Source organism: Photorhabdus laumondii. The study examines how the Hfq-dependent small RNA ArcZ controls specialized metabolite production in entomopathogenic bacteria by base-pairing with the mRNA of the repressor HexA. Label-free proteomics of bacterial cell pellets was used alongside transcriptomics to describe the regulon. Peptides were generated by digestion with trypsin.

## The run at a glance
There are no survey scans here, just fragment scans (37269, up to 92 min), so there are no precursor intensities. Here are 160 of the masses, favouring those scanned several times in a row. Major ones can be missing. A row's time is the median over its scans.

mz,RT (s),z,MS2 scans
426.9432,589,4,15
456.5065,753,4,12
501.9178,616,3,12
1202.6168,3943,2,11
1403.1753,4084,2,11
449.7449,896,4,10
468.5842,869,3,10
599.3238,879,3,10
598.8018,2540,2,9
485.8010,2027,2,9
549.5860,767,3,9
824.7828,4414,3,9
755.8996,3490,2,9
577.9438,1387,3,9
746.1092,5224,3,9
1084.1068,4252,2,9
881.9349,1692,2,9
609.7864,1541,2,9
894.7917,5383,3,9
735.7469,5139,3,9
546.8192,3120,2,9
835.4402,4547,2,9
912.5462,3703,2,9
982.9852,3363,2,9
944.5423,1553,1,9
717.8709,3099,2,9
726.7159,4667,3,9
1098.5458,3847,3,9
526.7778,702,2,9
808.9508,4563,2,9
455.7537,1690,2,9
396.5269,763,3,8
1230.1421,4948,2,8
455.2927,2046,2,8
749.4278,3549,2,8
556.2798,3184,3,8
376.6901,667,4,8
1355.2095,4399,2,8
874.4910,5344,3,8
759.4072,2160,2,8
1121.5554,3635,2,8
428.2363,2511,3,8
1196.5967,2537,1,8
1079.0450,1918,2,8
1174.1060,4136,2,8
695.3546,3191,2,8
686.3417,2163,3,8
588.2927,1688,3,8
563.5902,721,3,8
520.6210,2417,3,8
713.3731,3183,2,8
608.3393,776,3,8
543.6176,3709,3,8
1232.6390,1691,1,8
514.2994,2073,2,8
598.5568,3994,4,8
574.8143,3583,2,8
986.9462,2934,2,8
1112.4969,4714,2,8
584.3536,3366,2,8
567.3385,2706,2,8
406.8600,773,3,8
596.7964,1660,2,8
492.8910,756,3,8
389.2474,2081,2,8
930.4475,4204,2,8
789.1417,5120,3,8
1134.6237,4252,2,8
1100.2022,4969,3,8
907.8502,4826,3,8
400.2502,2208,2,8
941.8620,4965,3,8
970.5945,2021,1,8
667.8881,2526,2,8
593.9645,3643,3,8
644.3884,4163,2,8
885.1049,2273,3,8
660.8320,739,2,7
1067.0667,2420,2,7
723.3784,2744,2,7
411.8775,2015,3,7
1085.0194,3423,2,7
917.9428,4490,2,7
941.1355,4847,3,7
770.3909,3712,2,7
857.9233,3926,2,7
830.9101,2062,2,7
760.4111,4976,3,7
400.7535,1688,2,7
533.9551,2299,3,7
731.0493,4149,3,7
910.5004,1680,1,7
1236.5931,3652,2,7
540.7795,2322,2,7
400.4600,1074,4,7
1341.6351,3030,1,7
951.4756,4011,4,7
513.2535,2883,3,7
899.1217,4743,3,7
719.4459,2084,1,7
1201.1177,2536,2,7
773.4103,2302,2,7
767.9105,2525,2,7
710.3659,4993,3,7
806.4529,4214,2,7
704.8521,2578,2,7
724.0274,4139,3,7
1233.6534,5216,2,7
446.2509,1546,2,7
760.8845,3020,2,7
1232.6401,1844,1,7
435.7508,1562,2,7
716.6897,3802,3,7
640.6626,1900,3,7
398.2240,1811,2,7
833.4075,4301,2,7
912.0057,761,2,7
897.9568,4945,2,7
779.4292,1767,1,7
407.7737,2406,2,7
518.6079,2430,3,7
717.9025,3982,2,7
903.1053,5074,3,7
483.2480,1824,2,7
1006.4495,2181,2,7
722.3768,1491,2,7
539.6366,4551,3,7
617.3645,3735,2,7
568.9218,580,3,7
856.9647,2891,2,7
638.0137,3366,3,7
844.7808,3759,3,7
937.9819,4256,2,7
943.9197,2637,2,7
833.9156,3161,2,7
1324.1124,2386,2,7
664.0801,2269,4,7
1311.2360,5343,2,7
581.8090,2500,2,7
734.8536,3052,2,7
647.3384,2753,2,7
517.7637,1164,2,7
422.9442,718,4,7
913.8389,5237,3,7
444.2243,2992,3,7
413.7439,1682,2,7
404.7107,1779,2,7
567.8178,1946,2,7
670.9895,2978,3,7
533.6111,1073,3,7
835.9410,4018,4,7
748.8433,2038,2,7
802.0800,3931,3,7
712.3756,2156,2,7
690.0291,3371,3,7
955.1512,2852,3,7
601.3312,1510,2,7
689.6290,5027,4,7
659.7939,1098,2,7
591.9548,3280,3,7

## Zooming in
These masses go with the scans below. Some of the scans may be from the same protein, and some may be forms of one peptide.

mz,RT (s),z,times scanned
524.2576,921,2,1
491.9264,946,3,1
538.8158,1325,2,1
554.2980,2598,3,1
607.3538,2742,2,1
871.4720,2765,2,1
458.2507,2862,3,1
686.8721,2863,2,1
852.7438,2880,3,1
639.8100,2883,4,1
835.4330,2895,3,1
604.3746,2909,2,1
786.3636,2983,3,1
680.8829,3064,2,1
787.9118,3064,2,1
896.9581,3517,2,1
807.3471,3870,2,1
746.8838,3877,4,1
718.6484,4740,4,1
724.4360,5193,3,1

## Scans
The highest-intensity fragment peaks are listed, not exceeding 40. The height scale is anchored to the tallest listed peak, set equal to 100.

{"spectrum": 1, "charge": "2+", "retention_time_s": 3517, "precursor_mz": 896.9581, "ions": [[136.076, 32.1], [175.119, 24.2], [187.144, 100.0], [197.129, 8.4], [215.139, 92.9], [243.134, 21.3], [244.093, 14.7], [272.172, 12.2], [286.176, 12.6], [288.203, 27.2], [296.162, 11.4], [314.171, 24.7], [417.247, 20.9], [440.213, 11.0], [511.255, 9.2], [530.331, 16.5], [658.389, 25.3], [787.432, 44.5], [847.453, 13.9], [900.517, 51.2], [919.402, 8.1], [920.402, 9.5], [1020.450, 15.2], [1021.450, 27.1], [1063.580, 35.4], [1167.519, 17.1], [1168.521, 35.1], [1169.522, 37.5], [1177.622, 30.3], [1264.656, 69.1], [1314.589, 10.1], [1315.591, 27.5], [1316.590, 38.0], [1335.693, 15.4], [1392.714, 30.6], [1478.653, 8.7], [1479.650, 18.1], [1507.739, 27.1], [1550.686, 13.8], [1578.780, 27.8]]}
Plausible peptides:
#1 TLADGASNYLEQLEIR (almost certain)
Peak annotations:
Imm-Y 136.076
y1 175.119
a2 187.144
b2-H2O 197.129
b2 215.139
LE internal 243.134
ADG internal 244.093
b3 286.176
y2 288.203
y3 417.247
b5-H2O 440.213
b6-H2O 511.255
y4 530.331
y5 658.389
y6 787.432
y7 900.517
y8 1063.580
y9 1177.622
y10 1264.656
y11 1335.693
y12 1392.714
y13 1507.739
y14 1578.780

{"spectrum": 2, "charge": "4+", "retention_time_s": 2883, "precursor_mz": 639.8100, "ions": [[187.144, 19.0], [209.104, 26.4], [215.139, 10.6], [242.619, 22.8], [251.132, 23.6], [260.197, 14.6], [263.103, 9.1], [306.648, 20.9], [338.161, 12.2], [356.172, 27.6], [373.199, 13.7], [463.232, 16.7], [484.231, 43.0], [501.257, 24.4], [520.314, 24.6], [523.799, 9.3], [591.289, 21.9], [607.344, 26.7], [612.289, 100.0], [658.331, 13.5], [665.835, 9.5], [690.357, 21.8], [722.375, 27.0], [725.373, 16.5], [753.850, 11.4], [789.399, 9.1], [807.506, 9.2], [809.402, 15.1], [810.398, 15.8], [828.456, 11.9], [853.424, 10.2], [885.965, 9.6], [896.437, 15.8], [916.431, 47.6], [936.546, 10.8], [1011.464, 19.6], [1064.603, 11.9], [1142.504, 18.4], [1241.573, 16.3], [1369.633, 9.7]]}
Plausible peptides:
#1 HAFQQLPDIHQVMDSSDSPYIK (almost certain)
Peak annotations:
b2 209.104
b4^2 242.619
y2 260.197
b5^2 306.648
b3-H2O 338.161
b3 356.172
PDIH internal 463.232
b4 484.231
y4 520.314
PDIHQ internal 591.289
y5 607.344
b5 612.289
b11^2 658.331
PDIHQV internal 690.357
y6 722.375
b6 725.373
y13^2 753.850
y7 809.402
y14^2 810.398
y8 896.437
y16^2 916.431
y9 1011.464
y10 1142.504
y11 1241.573
y12 1369.633

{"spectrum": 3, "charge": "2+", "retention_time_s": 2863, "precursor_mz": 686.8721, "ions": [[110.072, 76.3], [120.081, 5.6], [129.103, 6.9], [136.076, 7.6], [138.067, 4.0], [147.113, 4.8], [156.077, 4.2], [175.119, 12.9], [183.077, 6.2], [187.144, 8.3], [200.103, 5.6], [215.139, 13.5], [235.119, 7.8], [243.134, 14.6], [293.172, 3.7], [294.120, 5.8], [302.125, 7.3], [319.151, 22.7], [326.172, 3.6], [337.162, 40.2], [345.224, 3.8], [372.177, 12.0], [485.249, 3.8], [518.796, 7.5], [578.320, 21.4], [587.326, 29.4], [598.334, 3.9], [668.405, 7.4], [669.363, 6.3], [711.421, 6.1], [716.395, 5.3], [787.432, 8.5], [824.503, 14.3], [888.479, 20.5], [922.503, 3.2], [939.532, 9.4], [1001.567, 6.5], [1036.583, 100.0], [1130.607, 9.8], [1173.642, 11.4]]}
Plausible peptides:
#1 AQHPDILLFYR (almost certain)
Peak annotations:
Imm-H 110.072
Imm-F 120.081
Imm-Y 136.076
y1 175.119
b2-NH3 183.077
b2 200.103
HP internal 235.119
b3-H2O 319.151
PDI internal 326.172
b3 337.162
y3 485.249
y8^2 518.796
y9-H2O^2 578.320
y9^2 587.326
y4 598.334
y5 711.421
y6 824.503
y7-NH3 922.503
y7 939.532
y8 1036.583
y9 1173.642

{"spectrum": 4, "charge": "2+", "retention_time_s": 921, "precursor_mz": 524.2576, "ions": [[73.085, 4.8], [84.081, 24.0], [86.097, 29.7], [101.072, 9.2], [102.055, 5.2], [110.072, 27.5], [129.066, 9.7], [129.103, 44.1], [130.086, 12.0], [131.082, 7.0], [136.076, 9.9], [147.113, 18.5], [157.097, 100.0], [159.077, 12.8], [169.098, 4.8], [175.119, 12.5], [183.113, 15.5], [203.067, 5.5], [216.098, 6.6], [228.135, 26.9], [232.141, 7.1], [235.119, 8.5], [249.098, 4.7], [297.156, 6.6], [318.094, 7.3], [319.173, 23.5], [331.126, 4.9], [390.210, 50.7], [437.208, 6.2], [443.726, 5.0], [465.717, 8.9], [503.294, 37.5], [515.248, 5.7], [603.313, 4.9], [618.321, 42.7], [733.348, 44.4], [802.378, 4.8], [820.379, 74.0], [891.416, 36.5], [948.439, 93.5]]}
Plausible peptides:
#1 VGASDDLASGR (almost certain)
Peak annotations:
Imm-L/I 86.097
GA-CO internal 101.072
GA internal 129.066
a2 129.103
AS-CO internal 131.082
b2 157.097
AS internal 159.077
y1 175.119
SD internal 203.067
GAS internal 216.098
b3 228.135
y2 232.141
b4-H2O 297.156
SDD internal 318.094
y3 319.173
GASD internal 331.126
y4 390.210
y9-H2O^2 437.208
y10-H2O^2 465.717
y5 503.294
precursor-H2O^2 515.248
y6 618.321
y7 733.348
y8 820.379
y9 891.416
y10 948.439

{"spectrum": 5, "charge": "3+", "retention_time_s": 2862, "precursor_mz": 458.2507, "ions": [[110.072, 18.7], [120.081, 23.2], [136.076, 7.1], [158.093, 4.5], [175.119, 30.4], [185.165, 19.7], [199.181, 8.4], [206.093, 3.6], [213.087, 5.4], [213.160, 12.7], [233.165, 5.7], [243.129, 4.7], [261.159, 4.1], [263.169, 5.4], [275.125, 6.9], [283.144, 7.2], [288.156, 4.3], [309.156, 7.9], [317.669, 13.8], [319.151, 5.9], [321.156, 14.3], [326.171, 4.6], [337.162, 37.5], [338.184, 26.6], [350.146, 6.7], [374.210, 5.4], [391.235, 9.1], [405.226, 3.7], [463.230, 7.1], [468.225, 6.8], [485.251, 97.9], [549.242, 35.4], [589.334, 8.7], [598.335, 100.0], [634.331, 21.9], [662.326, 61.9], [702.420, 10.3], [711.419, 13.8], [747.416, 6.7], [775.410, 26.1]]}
The same neutral mass as scan 3, at another charge and at about the same time. Recurring here: that scan's b3, y1, y3, y4 and y5.
Plausible peptides:
#1 AQHPDILLFYR (almost certain)
Peak annotations:
Imm-H 110.072
Imm-F 120.081
Imm-Y 136.076
y1-NH3 158.093
y1 175.119
PD internal 213.087
LF-CO internal 233.165
y3^2 243.129
LF internal 261.159
b5^2 275.125
b3-H2O 319.151
y2-NH3 321.156
PDI internal 326.171
b3 337.162
y2 338.184
HPD internal 350.146
HPDI internal 463.230
y3-NH3 468.225
y3 485.251
b5 549.242
y4 598.335
a6 634.331
b6 662.326
y5 711.419
a7 747.416
b7 775.410

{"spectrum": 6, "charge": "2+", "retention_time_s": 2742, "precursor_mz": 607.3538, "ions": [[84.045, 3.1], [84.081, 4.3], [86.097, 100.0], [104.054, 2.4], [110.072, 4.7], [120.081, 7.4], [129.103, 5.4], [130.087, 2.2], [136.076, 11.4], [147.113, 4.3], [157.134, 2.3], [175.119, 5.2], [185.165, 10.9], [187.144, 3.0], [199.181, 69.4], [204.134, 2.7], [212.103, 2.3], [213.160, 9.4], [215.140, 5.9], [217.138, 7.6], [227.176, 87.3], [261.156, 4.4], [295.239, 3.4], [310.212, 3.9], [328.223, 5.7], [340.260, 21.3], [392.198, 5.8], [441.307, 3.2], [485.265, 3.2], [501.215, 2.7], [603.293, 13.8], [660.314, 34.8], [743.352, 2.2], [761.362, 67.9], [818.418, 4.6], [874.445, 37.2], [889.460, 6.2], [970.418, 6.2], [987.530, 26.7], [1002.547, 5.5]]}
Plausible peptides:
#1 LLIITGPNMGGK (almost certain)
Peak annotations:
Imm-K-NH3 84.081
Imm-L/I 86.097
Imm-M 104.054
y1-H2O 129.103
y1-NH3 130.087
y1 147.113
IT-CO internal 187.144
a2 199.181
y2 204.134
PN internal 212.103
IT internal 215.140
b2 227.176
y3 261.156
IIT-H2O internal 310.212
IIT internal 328.223
b3 340.260
y4 392.198
LIIT internal 441.307
y10-H2O^2 485.265
y6 603.293
y7 660.314
y8-H2O 743.352
y8 761.362
y9 874.445
y10 987.530

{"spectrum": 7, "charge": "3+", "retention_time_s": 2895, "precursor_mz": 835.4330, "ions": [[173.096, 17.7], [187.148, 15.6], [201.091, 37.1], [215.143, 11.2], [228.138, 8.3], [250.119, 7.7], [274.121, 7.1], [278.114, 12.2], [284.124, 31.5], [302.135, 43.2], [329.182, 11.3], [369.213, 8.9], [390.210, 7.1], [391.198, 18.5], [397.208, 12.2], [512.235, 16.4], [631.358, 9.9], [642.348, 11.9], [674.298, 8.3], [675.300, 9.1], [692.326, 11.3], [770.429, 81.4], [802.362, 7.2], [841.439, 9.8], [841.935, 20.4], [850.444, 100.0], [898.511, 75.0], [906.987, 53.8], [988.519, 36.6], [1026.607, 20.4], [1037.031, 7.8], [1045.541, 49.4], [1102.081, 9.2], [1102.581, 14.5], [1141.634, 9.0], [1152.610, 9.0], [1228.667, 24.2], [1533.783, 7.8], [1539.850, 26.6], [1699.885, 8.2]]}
Plausible peptides:
#1 AETLNYIC(cam)PTLSDKPGIQITGGR (almost certain)
Peak annotations:
TL-CO internal 187.148
TL internal 215.143
LN internal 228.138
NY-CO internal 250.119
IC(cam) internal 274.121
NY internal 278.114
b3-H2O 284.124
b3 302.135
TLN internal 329.182
y4 390.210
LNY internal 391.198
b4-H2O 397.208
b5-NH3 512.235
y6 631.358
PTLSDK internal 642.348
b6-NH3 675.300
b6 692.326
y15^2 770.429
y16-H2O^2 841.439
y16-NH3^2 841.935
y16^2 850.444
y9 898.511
y17^2 906.987
y18^2 988.519
y10 1026.607
y19-NH3^2 1037.031
y19^2 1045.541
y20^2 1102.081
y20^2 13C 1102.581
y11 1141.634
y21^2 1152.610
y12 1228.667
y15 1539.850
y16 1699.885

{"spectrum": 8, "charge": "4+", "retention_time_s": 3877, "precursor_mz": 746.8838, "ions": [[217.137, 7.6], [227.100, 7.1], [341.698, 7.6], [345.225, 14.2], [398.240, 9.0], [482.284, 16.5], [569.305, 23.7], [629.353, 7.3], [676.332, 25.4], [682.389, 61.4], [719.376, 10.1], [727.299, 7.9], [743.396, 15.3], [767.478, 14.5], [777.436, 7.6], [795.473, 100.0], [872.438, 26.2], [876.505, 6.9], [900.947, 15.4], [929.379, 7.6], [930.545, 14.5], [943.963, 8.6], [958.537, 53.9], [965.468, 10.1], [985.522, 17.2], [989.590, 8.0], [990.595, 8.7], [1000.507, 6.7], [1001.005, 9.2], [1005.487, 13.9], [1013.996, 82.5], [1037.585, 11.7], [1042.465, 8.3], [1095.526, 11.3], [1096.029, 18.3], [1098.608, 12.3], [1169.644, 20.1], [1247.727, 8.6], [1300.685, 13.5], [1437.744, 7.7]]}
Plausible peptides:
#1 SRPVELLYPESFEHMALIENFHGLR (almost certain)
Peak annotations:
PE internal 227.100
b6^2 341.698
y3 345.225
b7^2 398.240
y4 482.284
b5 569.305
y5 629.353
y17^3 676.332
b6 682.389
y12^2 719.376
PESFEH internal 727.299
y6 743.396
a7 767.478
b7 795.473
y7 872.438
y15^2 900.947
a8 930.545
b16^2 943.963
b8 958.537
y16^2 965.468
y8 985.522
b17^2 1000.507
b17^2 13C 1001.005
y17-NH3^2 1005.487
y17^2 1013.996
b9-H2O 1037.585
y18^2 1095.526
y18^2 13C 1096.029
y9 1098.608
y10 1169.644
y11 1300.685
y12 1437.744

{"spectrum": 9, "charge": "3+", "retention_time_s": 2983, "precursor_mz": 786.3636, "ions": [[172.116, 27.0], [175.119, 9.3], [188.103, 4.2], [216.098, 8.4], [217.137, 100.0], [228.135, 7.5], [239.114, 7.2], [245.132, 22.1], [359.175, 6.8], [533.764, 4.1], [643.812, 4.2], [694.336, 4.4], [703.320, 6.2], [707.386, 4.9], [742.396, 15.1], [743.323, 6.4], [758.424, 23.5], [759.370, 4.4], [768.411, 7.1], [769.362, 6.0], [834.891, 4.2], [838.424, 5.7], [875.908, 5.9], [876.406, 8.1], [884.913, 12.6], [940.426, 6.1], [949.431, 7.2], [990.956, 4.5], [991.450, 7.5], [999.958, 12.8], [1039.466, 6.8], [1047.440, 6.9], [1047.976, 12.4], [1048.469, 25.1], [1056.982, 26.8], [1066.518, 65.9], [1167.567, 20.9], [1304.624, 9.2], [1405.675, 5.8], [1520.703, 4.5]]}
Plausible peptides:
#1 MINTETFDTHTPMMQQYLR (almost certain)
Peak annotations:
y1 175.119
NT-CO internal 188.103
NT internal 216.098
a2 217.137
IN internal 228.135
TH internal 239.114
b2 245.132
b3 359.175
y8^2 533.764
y10-H2O^2 643.812
y11-H2O^2 694.336
y5 707.386
y6 838.424
y14-H2O^2 875.908
y14-NH3^2 876.406
y14^2 884.913
y15-H2O^2 940.426
y15^2 949.431
y16-H2O^2 990.956
y16-NH3^2 991.450
y16^2 999.958
y17-H2O^2 1047.976
y17-NH3^2 1048.469
y17^2 1056.982
y8 1066.518
y9 1167.567
y10 1304.624
y11 1405.675
y12 1520.703

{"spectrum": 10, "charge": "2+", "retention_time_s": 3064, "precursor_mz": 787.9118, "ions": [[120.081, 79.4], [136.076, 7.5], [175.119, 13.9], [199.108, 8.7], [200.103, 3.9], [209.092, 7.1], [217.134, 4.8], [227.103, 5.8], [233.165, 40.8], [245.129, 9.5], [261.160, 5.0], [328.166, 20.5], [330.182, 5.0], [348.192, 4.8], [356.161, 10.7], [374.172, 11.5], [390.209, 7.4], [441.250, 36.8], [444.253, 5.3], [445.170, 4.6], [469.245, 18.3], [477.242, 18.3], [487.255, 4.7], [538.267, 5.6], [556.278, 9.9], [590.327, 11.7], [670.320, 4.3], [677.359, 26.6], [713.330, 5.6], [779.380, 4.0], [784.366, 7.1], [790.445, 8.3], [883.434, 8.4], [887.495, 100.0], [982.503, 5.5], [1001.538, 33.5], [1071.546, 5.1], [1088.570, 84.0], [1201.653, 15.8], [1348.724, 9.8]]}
Plausible peptides:
#1 EPFISNPLSLSSQR (almost certain)
Peak annotations:
Imm-F 120.081
y1 175.119
a2 199.108
b2-H2O 209.092
PF-CO internal 217.134
b2 227.103
FI-CO internal 233.165
PF internal 245.129
FI internal 261.160
FIS-H2O internal 330.182
FIS internal 348.192
b3-H2O 356.161
b3 374.172
y3 390.209
y8^2 444.253
b4-H2O 469.245
y4 477.242
b4 487.255
b5-H2O 556.278
y5 590.327
b6-H2O 670.320
y6 677.359
y7 790.445
y8 887.495
y9 1001.538
y10-NH3 1071.546
y10 1088.570
y11 1201.653
y12 1348.724

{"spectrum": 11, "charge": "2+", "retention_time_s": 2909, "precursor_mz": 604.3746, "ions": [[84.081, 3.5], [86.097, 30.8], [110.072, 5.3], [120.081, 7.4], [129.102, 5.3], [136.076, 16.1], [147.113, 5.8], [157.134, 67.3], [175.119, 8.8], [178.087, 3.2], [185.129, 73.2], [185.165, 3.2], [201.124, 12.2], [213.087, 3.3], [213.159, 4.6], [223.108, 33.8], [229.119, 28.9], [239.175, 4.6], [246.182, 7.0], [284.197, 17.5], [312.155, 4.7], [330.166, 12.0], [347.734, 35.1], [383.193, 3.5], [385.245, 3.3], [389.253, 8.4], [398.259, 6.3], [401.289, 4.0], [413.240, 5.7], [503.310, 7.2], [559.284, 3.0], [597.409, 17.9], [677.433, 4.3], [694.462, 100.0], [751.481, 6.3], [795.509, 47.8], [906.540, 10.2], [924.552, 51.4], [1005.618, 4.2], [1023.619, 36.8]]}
Plausible peptides:
#1 AIVETPPVLIR (almost certain)
Peak annotations:
Imm-L/I 86.097
a2 157.134
y1 175.119
b2 185.129
IV-CO internal 185.165
VE-CO internal 201.124
IV internal 213.159
VE internal 229.119
b3 284.197
VET-H2O internal 312.155
VET internal 330.166
y6^2 347.734
a4 385.245
y7-H2O^2 389.253
y7^2 398.259
y3 401.289
b4 413.240
y9-H2O^2 503.310
y5 597.409
y6-NH3 677.433
y6 694.462
y7 795.509
y8-H2O 906.540
y8 924.552
y9-H2O 1005.618
y9 1023.619

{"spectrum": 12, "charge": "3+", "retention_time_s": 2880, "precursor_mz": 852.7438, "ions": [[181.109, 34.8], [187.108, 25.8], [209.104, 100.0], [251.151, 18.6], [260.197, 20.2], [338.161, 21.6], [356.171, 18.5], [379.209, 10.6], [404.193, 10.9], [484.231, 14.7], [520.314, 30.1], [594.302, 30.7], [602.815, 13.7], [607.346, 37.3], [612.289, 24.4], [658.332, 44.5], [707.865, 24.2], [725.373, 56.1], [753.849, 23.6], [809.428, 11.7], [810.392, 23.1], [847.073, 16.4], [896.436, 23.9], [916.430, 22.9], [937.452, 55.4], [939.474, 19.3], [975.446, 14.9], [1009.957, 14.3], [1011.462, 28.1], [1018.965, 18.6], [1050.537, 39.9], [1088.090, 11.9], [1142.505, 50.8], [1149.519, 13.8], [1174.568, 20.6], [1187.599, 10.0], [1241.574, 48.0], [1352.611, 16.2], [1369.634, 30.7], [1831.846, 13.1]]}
Same neutral mass as scan 2, in a different charge state and at about the same time. Recurring here: scan 2's y8, y9, y10, y11, y12, y13^2, y14^2 and y16^2.
Plausible peptides:
#1 HAFQQLPDIHQVMDSSDSPYIK (almost certain)
Peak annotations:
a2 181.109
b2 209.104
IH internal 251.151
y2 260.197
b3-H2O 338.161
b3 356.171
IHQ internal 379.209
FQQ internal 404.193
b4 484.231
y4 520.314
b10^2 594.302
y5 607.346
b5 612.289
b11^2 658.332
b12^2 707.865
b6 725.373
y13^2 753.849
y14^2 810.392
precursor-NH3^3 847.073
y8 896.436
y16^2 916.430
b8 937.452
b17^2 975.446
b18-H2O^2 1009.957
y9 1011.462
b18^2 1018.965
b9 1050.537
y10 1142.505
y20^2 1174.568
b10 1187.599
y11 1241.574
y12-NH3 1352.611
y12 1369.634
y16 1831.846

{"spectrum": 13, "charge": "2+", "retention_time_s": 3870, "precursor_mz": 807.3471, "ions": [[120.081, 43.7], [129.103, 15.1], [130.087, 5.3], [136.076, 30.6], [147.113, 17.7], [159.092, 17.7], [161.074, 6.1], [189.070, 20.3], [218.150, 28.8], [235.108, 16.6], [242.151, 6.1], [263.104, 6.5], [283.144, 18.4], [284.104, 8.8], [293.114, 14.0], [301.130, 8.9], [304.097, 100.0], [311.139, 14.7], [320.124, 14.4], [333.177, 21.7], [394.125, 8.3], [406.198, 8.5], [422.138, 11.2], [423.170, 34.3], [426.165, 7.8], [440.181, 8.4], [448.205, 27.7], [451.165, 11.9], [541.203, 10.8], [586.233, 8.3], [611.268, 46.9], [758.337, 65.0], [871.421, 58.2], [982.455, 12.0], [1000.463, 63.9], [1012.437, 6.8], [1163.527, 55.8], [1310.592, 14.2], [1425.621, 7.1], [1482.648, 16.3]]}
Plausible peptides:
#1 MGDFYELFYDDAK (almost certain)
Peak annotations:
Imm-F 120.081
y1-H2O 129.103
y1-NH3 130.087
Imm-Y 136.076
y1 147.113
a2 161.074
b2 189.070
y2 218.150
DF-CO internal 235.108
DF internal 263.104
FY-CO internal 283.144
YE internal 293.114
b3 304.097
FY internal 311.139
GDF internal 320.124
y3 333.177
YDD internal 394.125
YEL internal 406.198
a4 423.170
DFY internal 426.165
FYE internal 440.181
y4 448.205
b4 451.165
y5 611.268
y6 758.337
y7 871.421
y8-H2O 982.455
y8 1000.463
y9 1163.527
y10 1310.592
y11 1425.621
y12 1482.648

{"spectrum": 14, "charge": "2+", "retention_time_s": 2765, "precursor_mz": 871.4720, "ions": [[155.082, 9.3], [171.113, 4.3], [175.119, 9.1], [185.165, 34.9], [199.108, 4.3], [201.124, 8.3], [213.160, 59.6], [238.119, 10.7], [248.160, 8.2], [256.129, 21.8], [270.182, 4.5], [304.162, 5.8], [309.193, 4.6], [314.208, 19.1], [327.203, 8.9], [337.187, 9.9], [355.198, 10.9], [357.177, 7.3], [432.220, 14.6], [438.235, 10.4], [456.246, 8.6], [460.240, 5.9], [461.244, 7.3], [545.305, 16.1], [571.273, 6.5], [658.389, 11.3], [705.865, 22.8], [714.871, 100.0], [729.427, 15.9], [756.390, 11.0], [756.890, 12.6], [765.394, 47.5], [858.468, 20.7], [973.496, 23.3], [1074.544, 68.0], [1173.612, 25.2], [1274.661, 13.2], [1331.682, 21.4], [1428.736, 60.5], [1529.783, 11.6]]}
Plausible peptides:
#1 IVTPGTVTDEALLQER (almost certain)
Peak annotations:
PG internal 155.082
TP-CO internal 171.113
y1 175.119
a2 185.165
TP internal 199.108
VT internal 201.124
b2 213.160
TPG-H2O internal 238.119
TPG internal 256.129
y2 304.162
b3 314.208
VTPG internal 355.198
TPGT internal 357.177
y3 432.220
PGTVT internal 456.246
y4 545.305
PGTVTD internal 571.273
y5 658.389
y13-H2O^2 705.865
y13^2 714.871
y6 729.427
y14-H2O^2 756.390
y14-H2O^2 13C 756.890
y14^2 765.394
y7 858.468
y8 973.496
y9 1074.544
y10 1173.612
y11 1274.661
y12 1331.682
y13 1428.736
y14 1529.783

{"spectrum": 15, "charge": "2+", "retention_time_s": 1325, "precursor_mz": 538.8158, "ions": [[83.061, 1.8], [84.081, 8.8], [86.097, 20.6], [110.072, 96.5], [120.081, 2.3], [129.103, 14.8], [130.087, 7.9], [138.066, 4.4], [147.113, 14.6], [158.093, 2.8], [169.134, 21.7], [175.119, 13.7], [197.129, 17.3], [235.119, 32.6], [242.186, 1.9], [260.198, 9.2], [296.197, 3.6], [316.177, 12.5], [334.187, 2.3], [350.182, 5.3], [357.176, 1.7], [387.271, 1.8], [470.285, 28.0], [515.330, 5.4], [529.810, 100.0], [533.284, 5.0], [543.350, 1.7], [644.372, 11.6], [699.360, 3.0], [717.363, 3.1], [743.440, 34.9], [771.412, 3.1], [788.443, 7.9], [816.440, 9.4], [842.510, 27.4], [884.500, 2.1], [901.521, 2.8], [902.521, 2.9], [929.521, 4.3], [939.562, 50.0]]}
Plausible peptides:
#1 HPVVEQVLR (almost certain)
Peak annotations:
Imm-L/I 86.097
Imm-H 110.072
y1-NH3 158.093
PV-CO internal 169.134
y1 175.119
PV internal 197.129
b2 235.119
PVV internal 296.197
b3-H2O 316.177
b3 334.187
VEQ internal 357.176
y3 387.271
y8^2 470.285
y4 515.330
precursor-H2O^2 529.810
y5 644.372
y6 743.440
b7-H2O 771.412
y7 842.510
b8-H2O 884.500
y8 939.562

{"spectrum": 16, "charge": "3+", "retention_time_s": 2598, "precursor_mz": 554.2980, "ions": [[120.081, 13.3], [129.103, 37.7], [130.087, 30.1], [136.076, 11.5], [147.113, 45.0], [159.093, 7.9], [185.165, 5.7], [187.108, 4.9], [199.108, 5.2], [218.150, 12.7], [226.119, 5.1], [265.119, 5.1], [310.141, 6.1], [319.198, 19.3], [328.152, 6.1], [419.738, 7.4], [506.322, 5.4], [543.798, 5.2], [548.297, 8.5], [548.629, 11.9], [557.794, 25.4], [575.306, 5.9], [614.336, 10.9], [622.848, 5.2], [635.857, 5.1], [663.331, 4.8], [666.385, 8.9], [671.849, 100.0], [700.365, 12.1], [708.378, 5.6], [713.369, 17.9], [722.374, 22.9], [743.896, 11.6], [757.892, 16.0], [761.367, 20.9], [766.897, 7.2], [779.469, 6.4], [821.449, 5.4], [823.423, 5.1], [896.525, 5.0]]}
Plausible peptides:
#1 RRPLWEFELDTAK (highly likely)
Peak annotations:
Imm-F 120.081
y1-H2O 129.103
y1-NH3 130.087
y1 147.113
Imm-W 159.093
y2 218.150
y3 319.198
b6^2 419.738
b4-NH3 506.322
precursor-H2O^3 548.297
precursor-NH3^3 548.629
b8^2 557.794
b9^2 614.336
b10-NH3^2 663.331
b10^2 671.849
b11-H2O^2 713.369
b11^2 722.374
y12-H2O^2 743.896
b12^2 757.892
b6-NH3 821.449
y7 823.423

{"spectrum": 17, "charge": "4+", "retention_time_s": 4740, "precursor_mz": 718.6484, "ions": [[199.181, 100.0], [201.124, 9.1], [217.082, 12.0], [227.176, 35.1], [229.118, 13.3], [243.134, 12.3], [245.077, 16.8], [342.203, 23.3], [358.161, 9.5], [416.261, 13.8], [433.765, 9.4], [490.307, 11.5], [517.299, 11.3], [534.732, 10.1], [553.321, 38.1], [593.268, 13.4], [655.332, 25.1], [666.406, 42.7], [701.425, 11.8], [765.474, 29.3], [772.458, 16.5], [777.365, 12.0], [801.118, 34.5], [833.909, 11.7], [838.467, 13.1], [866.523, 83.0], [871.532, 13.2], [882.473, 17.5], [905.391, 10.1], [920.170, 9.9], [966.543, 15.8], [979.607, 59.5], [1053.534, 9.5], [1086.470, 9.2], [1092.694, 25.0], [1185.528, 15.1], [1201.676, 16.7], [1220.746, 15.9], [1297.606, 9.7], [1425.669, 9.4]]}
Plausible peptides:
#1 LTDIWLNVGGLSSQLLQKNDFPLATK (about even)
Peak annotations:
y9^2 517.299
b7-H2O 838.467
y25^3 920.170

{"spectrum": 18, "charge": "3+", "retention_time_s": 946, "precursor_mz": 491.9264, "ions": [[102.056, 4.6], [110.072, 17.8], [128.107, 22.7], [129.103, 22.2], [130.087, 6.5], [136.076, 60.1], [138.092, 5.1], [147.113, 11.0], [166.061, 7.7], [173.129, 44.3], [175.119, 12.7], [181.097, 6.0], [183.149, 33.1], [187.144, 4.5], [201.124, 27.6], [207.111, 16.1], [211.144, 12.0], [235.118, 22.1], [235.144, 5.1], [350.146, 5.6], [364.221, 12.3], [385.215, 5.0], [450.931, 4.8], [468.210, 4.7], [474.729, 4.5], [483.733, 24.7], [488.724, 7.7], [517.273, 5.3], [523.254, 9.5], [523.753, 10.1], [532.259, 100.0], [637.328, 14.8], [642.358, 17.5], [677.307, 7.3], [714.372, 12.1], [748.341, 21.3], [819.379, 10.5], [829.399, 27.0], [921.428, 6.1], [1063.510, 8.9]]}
Plausible peptides: not identified

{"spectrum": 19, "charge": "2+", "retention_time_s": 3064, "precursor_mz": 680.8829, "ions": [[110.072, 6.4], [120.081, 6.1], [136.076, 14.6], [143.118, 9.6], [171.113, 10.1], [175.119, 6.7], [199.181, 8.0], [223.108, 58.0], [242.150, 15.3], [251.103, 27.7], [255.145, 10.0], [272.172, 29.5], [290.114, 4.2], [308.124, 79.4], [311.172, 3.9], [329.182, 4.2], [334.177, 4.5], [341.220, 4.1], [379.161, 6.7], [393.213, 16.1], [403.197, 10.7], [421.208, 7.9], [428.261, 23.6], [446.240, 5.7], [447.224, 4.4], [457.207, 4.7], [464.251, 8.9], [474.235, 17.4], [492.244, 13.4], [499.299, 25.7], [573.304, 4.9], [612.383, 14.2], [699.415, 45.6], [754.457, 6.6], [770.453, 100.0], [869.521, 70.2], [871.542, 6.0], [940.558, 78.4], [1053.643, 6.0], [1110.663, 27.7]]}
Plausible peptides:
#1 SYGLAVASLAGVPR (almost certain)
Peak annotations:
Imm-Y 136.076
GL-CO internal 143.118
GL internal 171.113
y1 175.119
a2 223.108
GLA internal 242.150
b2 251.103
y2-NH3 255.145
y2 272.172
b3-H2O 290.114
b3 308.124
AVAS internal 329.182
YGL internal 334.177
GLAV internal 341.220
a4 393.213
b4-H2O 403.197
b4 421.208
y4 428.261
a5 464.251
b5-H2O 474.235
b5 492.244
y5 499.299
b6-H2O 573.304
y6 612.383
y7 699.415
y8 770.453
y9 869.521
y10 940.558
y11 1053.643
y12 1110.663

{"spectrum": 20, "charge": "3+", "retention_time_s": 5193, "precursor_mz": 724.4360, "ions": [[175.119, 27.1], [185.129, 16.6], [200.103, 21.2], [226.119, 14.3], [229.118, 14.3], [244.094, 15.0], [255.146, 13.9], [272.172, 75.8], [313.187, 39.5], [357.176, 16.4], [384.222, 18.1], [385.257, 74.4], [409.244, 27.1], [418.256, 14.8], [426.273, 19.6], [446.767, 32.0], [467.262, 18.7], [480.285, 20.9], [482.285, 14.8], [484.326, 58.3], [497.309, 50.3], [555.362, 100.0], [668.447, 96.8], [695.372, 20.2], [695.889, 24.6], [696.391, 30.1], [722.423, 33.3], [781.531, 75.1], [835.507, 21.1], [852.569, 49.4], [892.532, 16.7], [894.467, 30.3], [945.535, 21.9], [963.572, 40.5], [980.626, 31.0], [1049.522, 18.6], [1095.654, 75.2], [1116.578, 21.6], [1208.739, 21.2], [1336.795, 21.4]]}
Plausible peptides:
#1 QALLAPAGIGAIDQALLAVLPR (almost certain)
Peak annotations:
y1 175.119
AL internal 185.129
b2 200.103
PAG internal 226.119
ID internal 229.118
DQ internal 244.094
y2-NH3 255.146
y2 272.172
b3 313.187
IDQ internal 357.176
y3 385.257
b4-NH3 409.244
b4 426.273
PAGIGA internal 467.262
b5-NH3 480.285
y4 484.326
b5 497.309
y5 555.362
y6 668.447
b8 722.423
y7 781.531
b9 835.507
y8 852.569
b10 892.532
b11 963.572
y9 980.626
y10 1095.654
y11 1208.739
y13 1336.795

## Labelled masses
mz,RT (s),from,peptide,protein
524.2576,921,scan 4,VGASDDLASGR,mutS
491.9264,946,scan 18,unlabelled,-
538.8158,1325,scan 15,HPVVEQVLR,mutS
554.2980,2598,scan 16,RRPLWEFELDTAK,mutS
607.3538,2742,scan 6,LLIITGPNMGGK,mutS
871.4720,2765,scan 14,IVTPGTVTDEALLQER,mutS
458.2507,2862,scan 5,AQHPDILLFYR,mutS
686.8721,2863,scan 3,AQHPDILLFYR,mutS
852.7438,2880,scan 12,HAFQQLPDIHQVMDSSDSPYIK,mutS
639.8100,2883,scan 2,HAFQQLPDIHQVMDSSDSPYIK,mutS
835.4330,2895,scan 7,AETLNYIC(cam)PTLSDKPGIQITGGR,mutS
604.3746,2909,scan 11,AIVETPPVLIR,mutS
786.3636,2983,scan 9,MINTETFDTHTPMMQQYLR,mutS
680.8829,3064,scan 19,SYGLAVASLAGVPR,mutS
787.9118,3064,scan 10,EPFISNPLSLSSQR,mutS
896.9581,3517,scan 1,TLADGASNYLEQLEIR,mutS
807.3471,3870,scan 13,MGDFYELFYDDAK,mutS
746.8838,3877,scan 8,SRPVELLYPESFEHMALIENFHGLR,mutS
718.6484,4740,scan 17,LTDIWLNVGGLSSQLLQKNDFPLATK (only a guess),"CRISPR-associated helicase/endonuclease Cas3 (A0A6L9JQ49), if the peptide is right"
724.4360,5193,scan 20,QALLAPAGIGAIDQALLAVLPR,CRISPR-associated helicase/endonuclease Cas3 (A0A6L9JQ49)

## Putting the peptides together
- Scans 1, 2, 3, 4, 5, 6, 7, 8, 9, 10, 11, 12, 13, 14, 15, 16 and 19: 15 peptides of DNA mismatch repair protein MutS (mutS, Q7N8K0). These scans cover residues 1-19, 22-45, 113-128, 173-210, 370-391, 410-420, 438-453, 562-607, 609-620, 657-667 and 770-783 of its 851 residues.